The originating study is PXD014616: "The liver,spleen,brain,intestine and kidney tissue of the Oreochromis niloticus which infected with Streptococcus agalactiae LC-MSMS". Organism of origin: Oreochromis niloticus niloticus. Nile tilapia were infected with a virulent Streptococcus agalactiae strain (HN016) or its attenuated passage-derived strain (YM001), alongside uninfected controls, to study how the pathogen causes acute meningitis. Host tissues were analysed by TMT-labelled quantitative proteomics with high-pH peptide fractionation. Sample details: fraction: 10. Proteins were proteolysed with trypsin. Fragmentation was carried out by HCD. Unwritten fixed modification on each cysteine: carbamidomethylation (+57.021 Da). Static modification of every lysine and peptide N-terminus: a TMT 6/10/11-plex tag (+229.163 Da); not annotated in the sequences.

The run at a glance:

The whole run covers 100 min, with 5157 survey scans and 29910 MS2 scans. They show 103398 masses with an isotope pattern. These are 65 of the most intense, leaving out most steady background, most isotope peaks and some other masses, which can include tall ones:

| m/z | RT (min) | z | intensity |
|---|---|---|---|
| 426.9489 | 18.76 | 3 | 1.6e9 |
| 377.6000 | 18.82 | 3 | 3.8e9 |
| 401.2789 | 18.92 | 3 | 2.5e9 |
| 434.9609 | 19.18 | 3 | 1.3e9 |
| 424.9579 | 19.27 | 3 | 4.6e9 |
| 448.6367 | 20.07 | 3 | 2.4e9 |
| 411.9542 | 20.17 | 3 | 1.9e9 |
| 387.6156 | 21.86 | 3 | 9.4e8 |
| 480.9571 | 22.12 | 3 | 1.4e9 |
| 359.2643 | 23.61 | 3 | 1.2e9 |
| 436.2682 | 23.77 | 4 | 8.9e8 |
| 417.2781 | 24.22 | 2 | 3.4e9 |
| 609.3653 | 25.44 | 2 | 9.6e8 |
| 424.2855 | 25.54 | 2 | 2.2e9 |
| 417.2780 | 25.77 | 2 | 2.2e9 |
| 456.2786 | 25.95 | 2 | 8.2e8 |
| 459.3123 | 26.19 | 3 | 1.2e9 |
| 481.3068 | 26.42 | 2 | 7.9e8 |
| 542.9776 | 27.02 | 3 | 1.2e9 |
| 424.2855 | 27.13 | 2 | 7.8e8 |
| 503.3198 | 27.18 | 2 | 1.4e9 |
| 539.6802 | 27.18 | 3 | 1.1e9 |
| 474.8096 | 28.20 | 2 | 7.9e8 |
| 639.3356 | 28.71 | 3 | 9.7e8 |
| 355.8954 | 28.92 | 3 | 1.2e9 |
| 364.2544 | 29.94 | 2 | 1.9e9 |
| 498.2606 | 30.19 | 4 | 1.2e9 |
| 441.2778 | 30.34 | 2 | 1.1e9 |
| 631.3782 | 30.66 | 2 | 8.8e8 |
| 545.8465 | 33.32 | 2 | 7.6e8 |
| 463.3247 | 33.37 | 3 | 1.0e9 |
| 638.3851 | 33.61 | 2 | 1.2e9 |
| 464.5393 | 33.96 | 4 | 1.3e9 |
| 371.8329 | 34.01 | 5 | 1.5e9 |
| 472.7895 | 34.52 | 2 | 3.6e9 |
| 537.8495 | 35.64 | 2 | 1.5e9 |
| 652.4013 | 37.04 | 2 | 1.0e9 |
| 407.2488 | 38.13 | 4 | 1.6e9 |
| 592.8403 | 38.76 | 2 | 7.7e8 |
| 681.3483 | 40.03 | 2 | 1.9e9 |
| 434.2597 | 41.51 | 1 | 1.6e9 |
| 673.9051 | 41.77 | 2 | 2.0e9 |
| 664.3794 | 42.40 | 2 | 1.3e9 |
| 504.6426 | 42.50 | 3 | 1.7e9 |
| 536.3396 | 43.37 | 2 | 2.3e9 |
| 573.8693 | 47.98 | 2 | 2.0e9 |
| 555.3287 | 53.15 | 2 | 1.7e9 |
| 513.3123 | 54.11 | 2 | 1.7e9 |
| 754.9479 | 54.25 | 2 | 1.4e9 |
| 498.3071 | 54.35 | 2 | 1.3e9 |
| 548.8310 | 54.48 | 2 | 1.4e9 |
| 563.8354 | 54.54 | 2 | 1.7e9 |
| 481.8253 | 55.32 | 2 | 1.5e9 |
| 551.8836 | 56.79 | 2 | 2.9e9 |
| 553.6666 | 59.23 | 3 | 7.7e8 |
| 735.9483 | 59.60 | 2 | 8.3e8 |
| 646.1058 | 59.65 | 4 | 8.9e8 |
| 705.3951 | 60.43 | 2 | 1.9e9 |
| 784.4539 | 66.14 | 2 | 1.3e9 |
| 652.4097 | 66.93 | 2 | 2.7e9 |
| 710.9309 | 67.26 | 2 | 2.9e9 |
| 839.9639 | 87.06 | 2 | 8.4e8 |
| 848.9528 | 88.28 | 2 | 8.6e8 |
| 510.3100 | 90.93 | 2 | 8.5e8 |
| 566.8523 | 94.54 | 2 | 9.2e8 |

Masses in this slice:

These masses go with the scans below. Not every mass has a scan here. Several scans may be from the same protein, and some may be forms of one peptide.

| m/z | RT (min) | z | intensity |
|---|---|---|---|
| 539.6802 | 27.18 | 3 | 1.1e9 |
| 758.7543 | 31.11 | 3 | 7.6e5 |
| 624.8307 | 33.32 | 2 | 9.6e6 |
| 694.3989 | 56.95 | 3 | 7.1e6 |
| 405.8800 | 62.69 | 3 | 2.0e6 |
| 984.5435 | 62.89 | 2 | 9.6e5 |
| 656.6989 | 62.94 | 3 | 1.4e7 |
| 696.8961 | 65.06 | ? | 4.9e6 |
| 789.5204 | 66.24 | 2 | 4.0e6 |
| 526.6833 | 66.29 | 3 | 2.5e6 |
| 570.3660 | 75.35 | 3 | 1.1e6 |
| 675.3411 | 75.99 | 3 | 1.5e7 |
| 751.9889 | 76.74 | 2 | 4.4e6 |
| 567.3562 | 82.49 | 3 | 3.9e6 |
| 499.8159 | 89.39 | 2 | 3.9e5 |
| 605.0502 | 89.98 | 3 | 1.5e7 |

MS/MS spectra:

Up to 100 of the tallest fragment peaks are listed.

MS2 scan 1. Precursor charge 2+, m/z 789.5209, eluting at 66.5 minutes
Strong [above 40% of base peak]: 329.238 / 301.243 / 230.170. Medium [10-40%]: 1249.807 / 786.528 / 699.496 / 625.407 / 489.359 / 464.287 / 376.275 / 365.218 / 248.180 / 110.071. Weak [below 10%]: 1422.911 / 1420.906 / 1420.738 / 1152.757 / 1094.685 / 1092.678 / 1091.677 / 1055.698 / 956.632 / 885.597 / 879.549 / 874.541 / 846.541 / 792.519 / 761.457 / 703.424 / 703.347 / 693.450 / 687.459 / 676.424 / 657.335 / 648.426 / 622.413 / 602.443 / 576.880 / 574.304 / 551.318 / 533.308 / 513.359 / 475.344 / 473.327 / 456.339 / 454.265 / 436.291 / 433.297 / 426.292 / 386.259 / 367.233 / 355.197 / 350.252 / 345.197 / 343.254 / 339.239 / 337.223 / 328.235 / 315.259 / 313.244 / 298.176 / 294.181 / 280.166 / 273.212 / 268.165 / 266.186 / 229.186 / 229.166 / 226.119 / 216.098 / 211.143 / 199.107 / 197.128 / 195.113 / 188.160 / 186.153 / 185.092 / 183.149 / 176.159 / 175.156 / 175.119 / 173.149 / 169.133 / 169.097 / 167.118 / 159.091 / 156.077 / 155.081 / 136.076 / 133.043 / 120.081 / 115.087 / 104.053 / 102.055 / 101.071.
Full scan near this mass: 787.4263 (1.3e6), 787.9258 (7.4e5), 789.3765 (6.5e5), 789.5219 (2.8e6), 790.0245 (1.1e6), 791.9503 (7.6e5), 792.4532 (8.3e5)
Peptide call: VPPVAVSPLIK - 0.99
Marked peaks:
376.275 → y1+
489.359 → y2+
602.443 → y3+
699.496 → y4+
786.528 → y5+
885.597 → y6+
956.632 → y7+
1055.698 → y8+
1152.757 → y9+
576.880 → y9++
1249.807 → y10+
625.407 → y10++
329.238 → b1+
426.292 → b2+
622.413 → b4+
693.450 → b5+
792.519 → b6+
879.549 → b7+
301.243 → a1+
167.118 → int PP-CO
169.133 → int PV-CO
183.149 → int PL-CO
185.092 → int SP
195.113 → int PP
197.128 → int PV
211.143 → int PL
268.165 → int PVA
280.166 → int SPL-H2O
294.181 → int PPV
298.176 → int SPL
355.197 → int AVSP
365.218 → int PPVA
367.233 → int PVAV
454.265 → int PVAVS
464.287 → int PPVAV
551.318 → int PPVAVS
230.170 → whole tag

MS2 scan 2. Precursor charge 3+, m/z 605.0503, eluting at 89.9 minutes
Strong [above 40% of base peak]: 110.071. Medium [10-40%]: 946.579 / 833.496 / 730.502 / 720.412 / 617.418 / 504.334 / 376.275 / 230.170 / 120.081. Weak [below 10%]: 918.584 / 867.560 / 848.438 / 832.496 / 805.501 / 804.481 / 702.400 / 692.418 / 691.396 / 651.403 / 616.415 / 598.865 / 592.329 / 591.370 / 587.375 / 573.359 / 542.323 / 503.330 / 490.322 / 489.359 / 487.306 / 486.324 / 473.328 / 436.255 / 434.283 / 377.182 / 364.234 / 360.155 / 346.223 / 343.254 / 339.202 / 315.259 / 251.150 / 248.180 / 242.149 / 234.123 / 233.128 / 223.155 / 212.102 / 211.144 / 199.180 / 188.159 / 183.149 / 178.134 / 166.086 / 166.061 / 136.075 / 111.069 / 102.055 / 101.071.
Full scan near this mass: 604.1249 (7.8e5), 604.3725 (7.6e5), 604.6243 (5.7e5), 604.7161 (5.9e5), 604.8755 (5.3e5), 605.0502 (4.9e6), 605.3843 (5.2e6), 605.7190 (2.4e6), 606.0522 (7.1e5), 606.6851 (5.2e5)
Peptide call: IFTELIHLIQK - 0.99
Marked peaks:
376.275 → y1+
504.334 → y2+
617.418 → y3+
730.502 → y4+
867.560 → y5+
434.283 → y5++
343.254 → b1+
490.322 → b2+
591.370 → b3+
720.412 → b4+
833.496 → b5+
946.579 → b6+
542.323 → b7++
598.865 → b8++
486.324 → y2-H2O+
487.306 → y2-NH3+
573.359 → b3-H2O+
702.400 → b4-H2O+
315.259 → a1+
692.418 → a4+
805.501 → a5+
918.584 → a6+
223.155 → int IH-CO
242.149 → int IQ
251.150 → int IH
364.234 → int LIH
101.071 → imm(Q)
102.055 → imm(E)
110.071 → imm(H)
120.081 → imm(F)
230.170 → whole tag

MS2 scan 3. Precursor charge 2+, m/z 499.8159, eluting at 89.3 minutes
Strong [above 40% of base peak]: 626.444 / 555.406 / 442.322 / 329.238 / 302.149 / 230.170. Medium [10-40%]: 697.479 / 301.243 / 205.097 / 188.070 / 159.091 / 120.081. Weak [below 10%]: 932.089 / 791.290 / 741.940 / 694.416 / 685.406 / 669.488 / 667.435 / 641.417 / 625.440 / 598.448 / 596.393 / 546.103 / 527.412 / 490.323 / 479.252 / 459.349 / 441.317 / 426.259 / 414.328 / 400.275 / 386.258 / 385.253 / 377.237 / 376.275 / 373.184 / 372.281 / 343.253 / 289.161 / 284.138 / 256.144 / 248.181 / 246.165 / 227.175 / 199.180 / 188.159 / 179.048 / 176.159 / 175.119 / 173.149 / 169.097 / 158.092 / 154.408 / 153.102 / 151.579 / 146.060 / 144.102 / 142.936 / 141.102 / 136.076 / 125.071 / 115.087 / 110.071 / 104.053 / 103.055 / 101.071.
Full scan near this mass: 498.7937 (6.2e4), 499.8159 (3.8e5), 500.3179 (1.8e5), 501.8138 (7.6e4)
Peptide call: VLLAAPW - 0.98
Marked peaks:
205.097 → y1+
302.149 → y2+
373.184 → y3+
329.238 → b1+
442.322 → b2+
555.406 → b3+
626.444 → b4+
697.479 → b5+
284.138 → y2-H2O+
301.243 → a1+
414.328 → a2+
527.412 → a3+
598.448 → a4+
669.488 → a5+
141.102 → int AP-CO
169.097 → int AP
199.180 → int LL-CO
227.175 → int LL
159.091 → imm(W)
230.170 → whole tag

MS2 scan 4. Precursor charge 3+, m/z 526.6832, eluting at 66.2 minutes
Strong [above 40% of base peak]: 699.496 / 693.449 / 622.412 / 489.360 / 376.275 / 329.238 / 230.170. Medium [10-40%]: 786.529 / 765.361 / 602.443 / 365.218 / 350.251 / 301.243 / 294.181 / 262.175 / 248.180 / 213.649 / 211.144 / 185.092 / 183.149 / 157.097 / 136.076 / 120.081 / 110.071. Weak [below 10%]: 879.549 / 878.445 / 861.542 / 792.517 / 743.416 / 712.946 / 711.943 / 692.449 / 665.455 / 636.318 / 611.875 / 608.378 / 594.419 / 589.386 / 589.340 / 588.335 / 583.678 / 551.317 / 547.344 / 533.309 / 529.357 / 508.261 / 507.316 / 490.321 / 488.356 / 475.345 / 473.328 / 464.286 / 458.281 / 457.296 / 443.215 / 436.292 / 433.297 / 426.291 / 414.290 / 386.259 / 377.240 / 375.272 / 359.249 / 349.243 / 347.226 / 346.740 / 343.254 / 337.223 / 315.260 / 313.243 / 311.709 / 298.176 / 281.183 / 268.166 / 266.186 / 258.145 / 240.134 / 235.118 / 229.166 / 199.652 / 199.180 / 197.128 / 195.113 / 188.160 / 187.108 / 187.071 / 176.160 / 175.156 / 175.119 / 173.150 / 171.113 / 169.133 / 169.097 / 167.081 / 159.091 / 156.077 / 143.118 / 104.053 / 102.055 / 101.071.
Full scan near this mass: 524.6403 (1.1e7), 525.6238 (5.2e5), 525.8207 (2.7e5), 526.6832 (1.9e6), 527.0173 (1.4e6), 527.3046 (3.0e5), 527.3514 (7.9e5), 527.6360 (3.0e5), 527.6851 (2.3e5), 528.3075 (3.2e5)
Same neutral mass as scan 1, in a different charge state and at about the same time. The peaks in common include that scan's b5+, b6+, b7+, y1+, y2+, y3+, y4+ and y5+.
Peptide call: VPPVAVSPLIK - 0.99
Marked peaks:
376.275 → y1+
489.360 → y2+
602.443 → y3+
699.496 → y4+
350.251 → y4++
786.529 → y5+
329.238 → b1+
426.291 → b2+
622.412 → b4+
693.449 → b5+
792.517 → b6+
879.549 → b7+
359.249 → y1-NH3+
861.542 → b7-H2O+
301.243 → a1+
594.419 → a4+
665.455 → a5+
143.118 → int VA-CO
157.097 → int SP-CO
167.081 → int SP-H2O
169.097 → int VS-H2O
169.133 → int PV-CO
171.113 → int VA
183.149 → int PL-CO
185.092 → int SP
187.108 → int VS
195.113 → int PP
197.128 → int PV
211.144 → int PL
240.134 → int AVS-H2O
258.145 → int AVS
268.166 → int PVA
294.181 → int PPV
298.176 → int SPL
365.218 → int PPVA
464.286 → int PPVAV
551.317 → int PPVAVS
230.170 → whole tag

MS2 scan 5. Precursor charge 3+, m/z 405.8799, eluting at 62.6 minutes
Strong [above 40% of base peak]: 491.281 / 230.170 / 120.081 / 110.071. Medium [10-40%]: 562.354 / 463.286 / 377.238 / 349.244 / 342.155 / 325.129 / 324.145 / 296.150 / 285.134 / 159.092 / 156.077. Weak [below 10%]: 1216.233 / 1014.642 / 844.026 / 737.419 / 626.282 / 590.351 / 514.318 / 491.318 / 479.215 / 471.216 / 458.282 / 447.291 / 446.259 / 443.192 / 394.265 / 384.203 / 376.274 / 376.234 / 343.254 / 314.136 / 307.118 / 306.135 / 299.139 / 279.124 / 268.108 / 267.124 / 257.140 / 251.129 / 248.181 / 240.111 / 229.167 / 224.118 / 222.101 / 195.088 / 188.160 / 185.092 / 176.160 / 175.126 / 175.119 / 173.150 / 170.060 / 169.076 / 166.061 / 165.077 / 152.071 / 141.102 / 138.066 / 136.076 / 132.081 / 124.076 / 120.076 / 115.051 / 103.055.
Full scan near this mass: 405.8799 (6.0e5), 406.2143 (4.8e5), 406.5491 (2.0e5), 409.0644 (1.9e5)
Peptide call: FNVFHWH - 0.99
Marked peaks:
156.077 → y1+
342.155 → y2+
479.215 → y3+
240.111 → y3++
626.282 → y4+
377.238 → b1+
491.281 → b2+
590.351 → b3+
737.419 → b4+
138.066 → y1-H2O+
324.145 → y2-H2O+
349.244 → a1+
463.286 → a2+
562.354 → a3+
257.140 → int FH-CO
285.134 → int FH
384.203 → int VFH
471.216 → int FHW
110.071 → imm(H)
120.081 → imm(F)
159.092 → imm(W)
230.170 → whole tag

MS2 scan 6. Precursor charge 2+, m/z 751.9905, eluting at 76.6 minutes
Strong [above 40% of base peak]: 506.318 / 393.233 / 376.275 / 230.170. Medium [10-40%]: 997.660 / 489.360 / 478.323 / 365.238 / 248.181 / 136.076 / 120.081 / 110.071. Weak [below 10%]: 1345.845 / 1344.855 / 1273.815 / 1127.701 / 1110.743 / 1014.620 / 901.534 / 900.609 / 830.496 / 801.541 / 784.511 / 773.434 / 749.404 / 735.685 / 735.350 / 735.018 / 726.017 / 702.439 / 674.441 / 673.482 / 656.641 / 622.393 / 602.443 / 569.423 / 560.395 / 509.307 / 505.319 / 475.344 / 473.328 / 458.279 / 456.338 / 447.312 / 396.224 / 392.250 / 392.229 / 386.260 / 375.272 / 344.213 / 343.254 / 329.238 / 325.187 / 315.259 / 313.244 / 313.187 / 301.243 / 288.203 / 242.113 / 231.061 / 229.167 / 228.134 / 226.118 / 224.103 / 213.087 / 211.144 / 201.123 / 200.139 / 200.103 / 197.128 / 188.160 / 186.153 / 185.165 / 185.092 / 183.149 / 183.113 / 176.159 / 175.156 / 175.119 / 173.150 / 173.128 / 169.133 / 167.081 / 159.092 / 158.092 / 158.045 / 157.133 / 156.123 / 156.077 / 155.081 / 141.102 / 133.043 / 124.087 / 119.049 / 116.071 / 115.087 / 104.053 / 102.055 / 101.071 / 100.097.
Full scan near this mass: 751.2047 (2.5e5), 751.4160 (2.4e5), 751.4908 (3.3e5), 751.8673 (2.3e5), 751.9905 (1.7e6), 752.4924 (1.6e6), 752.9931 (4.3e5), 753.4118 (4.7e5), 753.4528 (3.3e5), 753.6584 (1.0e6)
Peptide call: YLPVQAILK - 0.99
Marked peaks:
376.275 → y1+
489.360 → y2+
602.443 → y3+
673.482 → y4+
801.541 → y5+
900.609 → y6+
997.660 → y7+
1110.743 → y8+
393.233 → b1+
506.318 → b2+
702.439 → b4+
830.496 → b5+
901.534 → b6+
1014.620 → b7+
1127.701 → b8+
784.511 → y5-NH3+
365.238 → a1+
478.323 → a2+
674.441 → a4+
169.133 → int PV-CO
183.149 → int LP-CO
197.128 → int PV
200.103 → int QA
200.139 → int VQ-CO
211.144 → int LP
228.134 → int VQ
313.187 → int QAI
325.187 → int PVQ
396.224 → int PVQA
509.307 → int PVQAI
622.393 → int PVQAIL
101.071 → imm(Q)
136.076 → imm(Y)
230.170 → whole tag

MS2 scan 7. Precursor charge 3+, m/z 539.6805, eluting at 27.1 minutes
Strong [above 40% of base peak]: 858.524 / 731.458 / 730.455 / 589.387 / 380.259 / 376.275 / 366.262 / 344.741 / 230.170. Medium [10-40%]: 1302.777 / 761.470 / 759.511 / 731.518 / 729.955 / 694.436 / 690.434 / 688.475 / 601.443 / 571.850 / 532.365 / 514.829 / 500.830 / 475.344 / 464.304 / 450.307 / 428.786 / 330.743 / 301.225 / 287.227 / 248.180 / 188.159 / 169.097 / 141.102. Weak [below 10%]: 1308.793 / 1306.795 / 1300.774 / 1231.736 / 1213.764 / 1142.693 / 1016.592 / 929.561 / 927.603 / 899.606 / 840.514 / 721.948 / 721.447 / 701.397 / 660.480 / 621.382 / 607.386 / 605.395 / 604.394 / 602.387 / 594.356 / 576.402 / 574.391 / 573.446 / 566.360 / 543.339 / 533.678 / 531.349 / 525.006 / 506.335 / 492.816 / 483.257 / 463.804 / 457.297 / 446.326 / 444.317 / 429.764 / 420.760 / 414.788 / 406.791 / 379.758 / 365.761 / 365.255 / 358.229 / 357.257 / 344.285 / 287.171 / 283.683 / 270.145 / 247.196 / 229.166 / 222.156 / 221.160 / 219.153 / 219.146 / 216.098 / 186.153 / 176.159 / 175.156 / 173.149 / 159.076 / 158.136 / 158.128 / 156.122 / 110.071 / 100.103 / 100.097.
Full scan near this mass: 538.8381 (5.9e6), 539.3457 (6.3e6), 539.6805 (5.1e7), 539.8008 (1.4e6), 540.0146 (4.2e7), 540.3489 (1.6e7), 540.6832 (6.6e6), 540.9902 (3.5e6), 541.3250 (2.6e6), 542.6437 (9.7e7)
Peptide call: not identified

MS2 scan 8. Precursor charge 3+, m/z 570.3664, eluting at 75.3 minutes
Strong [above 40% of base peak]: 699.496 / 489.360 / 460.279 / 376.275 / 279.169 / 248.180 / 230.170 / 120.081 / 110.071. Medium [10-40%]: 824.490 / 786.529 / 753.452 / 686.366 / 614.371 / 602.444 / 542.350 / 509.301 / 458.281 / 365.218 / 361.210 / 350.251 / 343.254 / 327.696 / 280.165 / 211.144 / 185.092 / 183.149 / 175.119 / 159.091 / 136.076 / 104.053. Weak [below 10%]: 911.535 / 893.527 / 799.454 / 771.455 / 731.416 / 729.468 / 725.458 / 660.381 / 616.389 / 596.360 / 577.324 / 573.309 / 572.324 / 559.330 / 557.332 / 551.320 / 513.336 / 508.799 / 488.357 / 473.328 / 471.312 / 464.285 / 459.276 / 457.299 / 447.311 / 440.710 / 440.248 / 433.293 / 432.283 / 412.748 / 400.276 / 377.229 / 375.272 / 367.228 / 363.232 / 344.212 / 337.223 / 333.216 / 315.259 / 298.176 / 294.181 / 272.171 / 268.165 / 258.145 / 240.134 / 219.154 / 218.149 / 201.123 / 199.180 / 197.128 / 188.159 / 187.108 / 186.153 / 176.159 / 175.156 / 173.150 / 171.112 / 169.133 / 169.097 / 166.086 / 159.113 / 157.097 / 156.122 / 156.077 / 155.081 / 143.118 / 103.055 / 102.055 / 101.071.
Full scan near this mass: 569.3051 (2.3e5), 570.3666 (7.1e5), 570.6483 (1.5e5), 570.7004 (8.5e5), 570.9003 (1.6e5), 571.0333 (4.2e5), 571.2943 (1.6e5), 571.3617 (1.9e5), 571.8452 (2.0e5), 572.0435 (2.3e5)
Relative to scan 4, the neutral mass is about 131.05 Da heavier. Recurring here: that scan's y1+, y2+, y3+, y4+, y4++ and y5+. Moved by the same mass: that scan's b1+ to 460.279 (b2+ here), b2+ to 557.332 (b3+ here), b4+ to 753.452 (b5+ here), b5+ to 824.490 (b6+ here).
Peptide call: MVPPVAVSPLIK - 0.99
Marked peaks:
376.275 → y1+
489.360 → y2+
602.444 → y3+
699.496 → y4+
350.251 → y4++
786.529 → y5+
361.210 → b1+
460.279 → b2+
557.332 → b3+
753.452 → b5+
824.490 → b6+
333.216 → a1+
432.283 → a2+
725.458 → a5+
240.134 → int AVS-H2O
258.145 → int AVS
268.165 → int PVA
280.165 → int SPL-H2O
294.181 → int VPP
298.176 → int SPL
365.218 → int PPVA
464.285 → int PPVAV
551.320 → int PPVAVS
104.053 → imm(M)
230.170 → whole tag

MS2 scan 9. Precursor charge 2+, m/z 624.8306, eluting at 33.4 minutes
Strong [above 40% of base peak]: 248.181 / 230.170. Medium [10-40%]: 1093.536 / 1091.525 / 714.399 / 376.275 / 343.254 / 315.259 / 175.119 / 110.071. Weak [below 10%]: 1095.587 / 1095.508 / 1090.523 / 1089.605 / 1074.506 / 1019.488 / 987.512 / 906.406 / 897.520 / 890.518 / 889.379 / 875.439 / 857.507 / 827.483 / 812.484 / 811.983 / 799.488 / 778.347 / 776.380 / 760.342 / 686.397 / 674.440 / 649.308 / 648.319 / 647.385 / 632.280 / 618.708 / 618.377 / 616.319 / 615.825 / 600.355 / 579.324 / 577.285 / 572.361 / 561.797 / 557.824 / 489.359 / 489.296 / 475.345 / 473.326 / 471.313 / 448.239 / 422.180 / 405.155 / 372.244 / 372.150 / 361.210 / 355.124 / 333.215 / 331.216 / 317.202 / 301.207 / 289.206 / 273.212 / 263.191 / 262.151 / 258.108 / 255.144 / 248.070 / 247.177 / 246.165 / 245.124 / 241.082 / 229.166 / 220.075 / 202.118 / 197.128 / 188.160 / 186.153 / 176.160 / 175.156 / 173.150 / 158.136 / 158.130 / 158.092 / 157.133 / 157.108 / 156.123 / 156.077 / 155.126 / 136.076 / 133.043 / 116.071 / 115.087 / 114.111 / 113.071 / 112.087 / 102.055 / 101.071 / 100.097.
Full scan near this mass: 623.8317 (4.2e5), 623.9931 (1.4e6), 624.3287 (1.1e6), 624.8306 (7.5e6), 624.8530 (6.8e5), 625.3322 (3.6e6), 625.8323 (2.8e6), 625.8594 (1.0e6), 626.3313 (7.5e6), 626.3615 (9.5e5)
Peptide call: LQENICSR - 0.99
Marked peaks:
175.119 → y1+
262.151 → y2+
422.180 → y3+
649.308 → y5+
778.347 → y6+
906.406 → y7+
343.254 → b1+
471.313 → b2+
600.355 → b3+
714.399 → b4+
827.483 → b5+
987.512 → b6+
157.108 → y1-H2O+
158.092 → y1-NH3+
245.124 → y2-NH3+
405.155 → y3-NH3+
632.280 → y5-NH3+
760.342 → y6-H2O+
889.379 → y7-NH3+
315.259 → a1+
572.361 → a3+
799.488 → a5+
615.825 → precursor-H2O++
616.319 → precursor-NH3++
372.150 → int QEN
101.071 → imm(Q)
102.055 → imm(E)
112.087 → imm(R-NH3)
133.043 → imm(C(cam))
230.170 → whole tag

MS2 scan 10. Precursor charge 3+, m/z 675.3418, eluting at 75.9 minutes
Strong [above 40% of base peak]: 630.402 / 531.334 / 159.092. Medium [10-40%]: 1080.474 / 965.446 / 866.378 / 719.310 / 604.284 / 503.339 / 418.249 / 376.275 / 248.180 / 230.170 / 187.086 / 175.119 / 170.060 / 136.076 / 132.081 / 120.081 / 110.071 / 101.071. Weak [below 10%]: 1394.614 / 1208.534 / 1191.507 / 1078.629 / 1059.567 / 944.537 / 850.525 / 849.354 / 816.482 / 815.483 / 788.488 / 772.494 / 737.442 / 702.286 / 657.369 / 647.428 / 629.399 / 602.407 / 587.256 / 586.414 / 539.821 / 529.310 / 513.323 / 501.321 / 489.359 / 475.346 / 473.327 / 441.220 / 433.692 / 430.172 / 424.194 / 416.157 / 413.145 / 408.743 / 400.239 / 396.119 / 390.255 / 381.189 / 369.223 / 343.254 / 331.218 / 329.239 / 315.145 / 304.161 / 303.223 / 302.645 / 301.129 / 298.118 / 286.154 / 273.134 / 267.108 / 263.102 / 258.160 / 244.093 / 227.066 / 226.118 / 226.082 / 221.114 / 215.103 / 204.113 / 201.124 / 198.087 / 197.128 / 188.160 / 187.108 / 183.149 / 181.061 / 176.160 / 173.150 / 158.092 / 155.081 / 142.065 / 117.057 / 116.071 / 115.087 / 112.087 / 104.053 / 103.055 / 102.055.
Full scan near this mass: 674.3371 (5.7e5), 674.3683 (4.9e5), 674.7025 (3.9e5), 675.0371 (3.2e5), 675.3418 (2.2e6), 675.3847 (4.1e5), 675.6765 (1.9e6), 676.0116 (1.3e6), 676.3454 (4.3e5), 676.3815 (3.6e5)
Peptide call: TSIVWQDVFDYHER - 0.99
Marked peaks:
175.119 → y1+
304.161 → y2+
441.220 → y3+
221.114 → y3++
604.284 → y4+
302.645 → y4++
719.310 → y5+
866.378 → y6+
433.692 → y6++
965.446 → y7+
1080.474 → y8+
1208.534 → y9+
1394.614 → y10+
331.218 → b1+
418.249 → b2+
531.334 → b3+
630.402 → b4+
816.482 → b5+
944.537 → b6+
1059.567 → b7+
158.092 → y1-NH3+
286.154 → y2-H2O+
424.194 → y3-NH3+
587.256 → y4-NH3+
702.286 → y5-NH3+
849.354 → y6-NH3+
1191.507 → y9-NH3+
400.239 → b2-H2O+
513.323 → b3-H2O+
303.223 → a1+
390.255 → a2+
503.339 → a3+
602.407 → a4+
788.488 → a5+
187.108 → int DV-CO
201.124 → int SI
215.103 → int DV
244.093 → int QD
263.102 → int FD
267.108 → int HE
273.134 → int YH-CO
301.129 → int YH
315.145 → int WQ
416.157 → int DYH
430.172 → int WQD
101.071 → imm(Q)
102.055 → imm(E)
110.071 → imm(H)
112.087 → imm(R-NH3)
120.081 → imm(F)
136.076 → imm(Y)
159.092 → imm(W)
230.170 → whole tag

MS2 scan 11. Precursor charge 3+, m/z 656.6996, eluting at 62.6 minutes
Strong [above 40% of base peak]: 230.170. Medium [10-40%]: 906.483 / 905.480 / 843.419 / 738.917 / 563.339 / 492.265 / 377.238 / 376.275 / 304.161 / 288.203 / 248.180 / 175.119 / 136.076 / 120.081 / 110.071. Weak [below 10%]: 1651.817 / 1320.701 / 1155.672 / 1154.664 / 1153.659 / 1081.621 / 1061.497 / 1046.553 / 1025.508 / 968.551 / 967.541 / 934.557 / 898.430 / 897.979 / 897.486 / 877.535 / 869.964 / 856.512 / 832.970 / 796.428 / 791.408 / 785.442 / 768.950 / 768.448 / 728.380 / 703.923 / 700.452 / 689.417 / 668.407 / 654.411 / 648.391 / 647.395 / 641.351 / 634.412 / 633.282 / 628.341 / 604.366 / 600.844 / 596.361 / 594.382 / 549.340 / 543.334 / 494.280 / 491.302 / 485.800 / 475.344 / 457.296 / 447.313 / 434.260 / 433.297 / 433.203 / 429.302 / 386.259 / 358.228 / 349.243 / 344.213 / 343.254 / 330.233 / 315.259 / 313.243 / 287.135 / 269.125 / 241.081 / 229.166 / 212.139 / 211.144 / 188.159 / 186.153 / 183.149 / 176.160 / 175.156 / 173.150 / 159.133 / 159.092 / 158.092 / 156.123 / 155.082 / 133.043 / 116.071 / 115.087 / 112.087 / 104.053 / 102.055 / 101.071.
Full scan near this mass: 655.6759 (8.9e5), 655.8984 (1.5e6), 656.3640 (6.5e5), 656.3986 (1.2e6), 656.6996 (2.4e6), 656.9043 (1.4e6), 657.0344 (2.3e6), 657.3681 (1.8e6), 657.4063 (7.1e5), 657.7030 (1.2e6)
Peptide call: FDYLKPIAEEER - 0.99
Marked peaks:
175.119 → y1+
304.161 → y2+
433.203 → y3+
633.282 → y5+
843.419 → y7+
600.844 → y8++
738.917 → y10++
796.428 → y11++
377.238 → b1+
492.265 → b2+
563.339 → b5++
668.407 → b7++
703.923 → b8++
768.448 → b9++
832.970 → b10++
897.486 → b11++
158.092 → y1-NH3+
287.135 → y2-NH3+
349.243 → a1+
634.412 → int YLK
102.055 → imm(E)
112.087 → imm(R-NH3)
120.081 → imm(F)
136.076 → imm(Y)
230.170 → whole tag
768.950 → b9++ M+1
897.979 → b11++ M+1

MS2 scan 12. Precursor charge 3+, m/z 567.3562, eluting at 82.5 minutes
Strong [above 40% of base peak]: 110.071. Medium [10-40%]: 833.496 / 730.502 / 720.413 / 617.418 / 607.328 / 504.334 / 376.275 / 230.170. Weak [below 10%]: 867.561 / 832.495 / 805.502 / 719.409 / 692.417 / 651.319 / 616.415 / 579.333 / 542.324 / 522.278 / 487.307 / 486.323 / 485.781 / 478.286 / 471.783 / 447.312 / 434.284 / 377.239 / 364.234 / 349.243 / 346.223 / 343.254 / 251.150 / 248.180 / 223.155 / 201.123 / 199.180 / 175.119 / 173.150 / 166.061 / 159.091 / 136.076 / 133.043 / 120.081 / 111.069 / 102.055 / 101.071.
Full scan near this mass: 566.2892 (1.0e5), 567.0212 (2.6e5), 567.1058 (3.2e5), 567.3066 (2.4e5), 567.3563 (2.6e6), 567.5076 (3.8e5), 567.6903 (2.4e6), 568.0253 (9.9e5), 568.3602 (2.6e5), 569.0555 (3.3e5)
Against scan 2, the neutral mass is about 113.08 Da lighter. Shared peaks include that scan's y1+, y2+, y3+, y4+, y5+ and y5++. Shifted by that mass: that scan's b2+ to 377.239 (b1+ here), b3+ to 478.286 (b2+ here), b4+ to 607.328 (b3+ here), b5+ to 720.413 (b4+ here), b6+ to 833.496 (b5+ here).
Peptide call: FTELIHLIQK - 0.99
Marked peaks:
376.275 → y1+
504.334 → y2+
617.418 → y3+
730.502 → y4+
867.561 → y5+
434.284 → y5++
377.239 → b1+
478.286 → b2+
607.328 → b3+
720.413 → b4+
833.496 → b5+
485.781 → b6++
542.324 → b7++
486.323 → y2-H2O+
487.307 → y2-NH3+
349.243 → a1+
579.333 → a3+
692.417 → a4+
805.502 → a5+
223.155 → int IH-CO
251.150 → int IH
364.234 → int LIH
101.071 → imm(Q)
102.055 → imm(E)
110.071 → imm(H)
120.081 → imm(F)
230.170 → whole tag

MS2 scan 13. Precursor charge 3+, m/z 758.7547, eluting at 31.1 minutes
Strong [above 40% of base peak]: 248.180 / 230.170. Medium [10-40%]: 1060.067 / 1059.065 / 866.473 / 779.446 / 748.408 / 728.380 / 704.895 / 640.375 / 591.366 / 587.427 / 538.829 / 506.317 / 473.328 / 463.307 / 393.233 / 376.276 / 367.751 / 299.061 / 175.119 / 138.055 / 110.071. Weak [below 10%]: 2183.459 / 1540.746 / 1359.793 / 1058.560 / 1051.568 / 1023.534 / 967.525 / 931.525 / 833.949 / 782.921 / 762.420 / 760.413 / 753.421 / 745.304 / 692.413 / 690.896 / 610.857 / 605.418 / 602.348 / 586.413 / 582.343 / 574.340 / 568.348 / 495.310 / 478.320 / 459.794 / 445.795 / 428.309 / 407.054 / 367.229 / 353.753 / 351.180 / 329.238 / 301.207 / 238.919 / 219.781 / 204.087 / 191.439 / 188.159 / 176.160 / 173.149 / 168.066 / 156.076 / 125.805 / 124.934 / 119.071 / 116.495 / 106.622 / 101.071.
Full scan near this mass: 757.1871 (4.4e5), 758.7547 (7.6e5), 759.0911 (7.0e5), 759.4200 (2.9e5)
Peptide call: KFPSASSGSTSSTQSK - 0.99
Marked peaks:
376.276 → y1+
463.307 → y2+
591.366 → y3+
692.413 → y4+
779.446 → y5+
866.473 → y6+
967.525 → y7+
587.427 → b1+
367.751 → b2++
459.794 → b4++
495.310 → b5++
538.829 → b6++
582.343 → b7++
610.857 → b8++
704.895 → b10++
748.408 → b11++
574.340 → y3-NH3+
762.420 → y5-NH3+
602.348 → b8-NH3++
782.921 → b12-H2O++
101.071 → imm(Q)
230.170 → whole tag

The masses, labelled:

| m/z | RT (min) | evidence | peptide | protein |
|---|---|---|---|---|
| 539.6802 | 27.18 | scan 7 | unlabelled | - |
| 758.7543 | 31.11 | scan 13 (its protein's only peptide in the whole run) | KFPSASSGSTSSTQSK | parp14rs1 (rests on one peptide) |
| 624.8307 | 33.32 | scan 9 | LQENICSR | Tripartite motif-containing protein 16-like (A0A669DPP5) |
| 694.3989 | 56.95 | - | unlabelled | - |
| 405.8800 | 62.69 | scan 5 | FNVFHWH | HEXA |
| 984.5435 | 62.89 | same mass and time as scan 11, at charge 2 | FDYLKPIAEEER | ATP synthase F(0) complex subunit e, mitochondrial (A0A669DCL6) |
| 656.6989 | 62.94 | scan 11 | FDYLKPIAEEER | ATP synthase F(0) complex subunit e, mitochondrial (A0A669DCL6) |
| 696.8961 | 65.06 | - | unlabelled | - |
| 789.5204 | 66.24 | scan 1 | VPPVAVSPLIK | ATP synthase F(0) complex subunit e, mitochondrial (A0A669DCL6) |
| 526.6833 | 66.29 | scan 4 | VPPVAVSPLIK | ATP synthase F(0) complex subunit e, mitochondrial (A0A669DCL6) |
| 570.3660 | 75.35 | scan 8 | MVPPVAVSPLIK | ATP synthase F(0) complex subunit e, mitochondrial (A0A669DCL6) |
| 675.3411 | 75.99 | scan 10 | TSIVWQDVFDYHER | HEXA |
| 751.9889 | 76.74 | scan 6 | YLPVQAILK | HEXA |
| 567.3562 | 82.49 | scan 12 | FTELIHLIQK | Tripartite motif-containing protein 16-like (A0A669DPP5) |
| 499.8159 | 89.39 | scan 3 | VLLAAPW | HEXA |
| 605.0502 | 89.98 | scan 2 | IFTELIHLIQK | Tripartite motif-containing protein 16-like (A0A669DPP5) |

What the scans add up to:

- Scans 1, 4, 8 and 11: 3 peptides of ATP synthase F(0) complex subunit e, mitochondrial (A0A669DCL6). These scans cover residues 1-12 and 30-41 of its 107 residues.
- Scans 2, 9 and 12: 3 peptides of Tripartite motif-containing protein 16-like (LOC109195524, A0A669DPP5). These scans cover residues 145-152 and 238-248 of its 554 residues.
- Scans 3, 5, 6 and 10: 4 peptides of Beta-hexosaminidase (HEXA, A0A669E6Y1). These scans cover residues 198-206, 216-222, 387-400 and 431-437 of its 596 residues.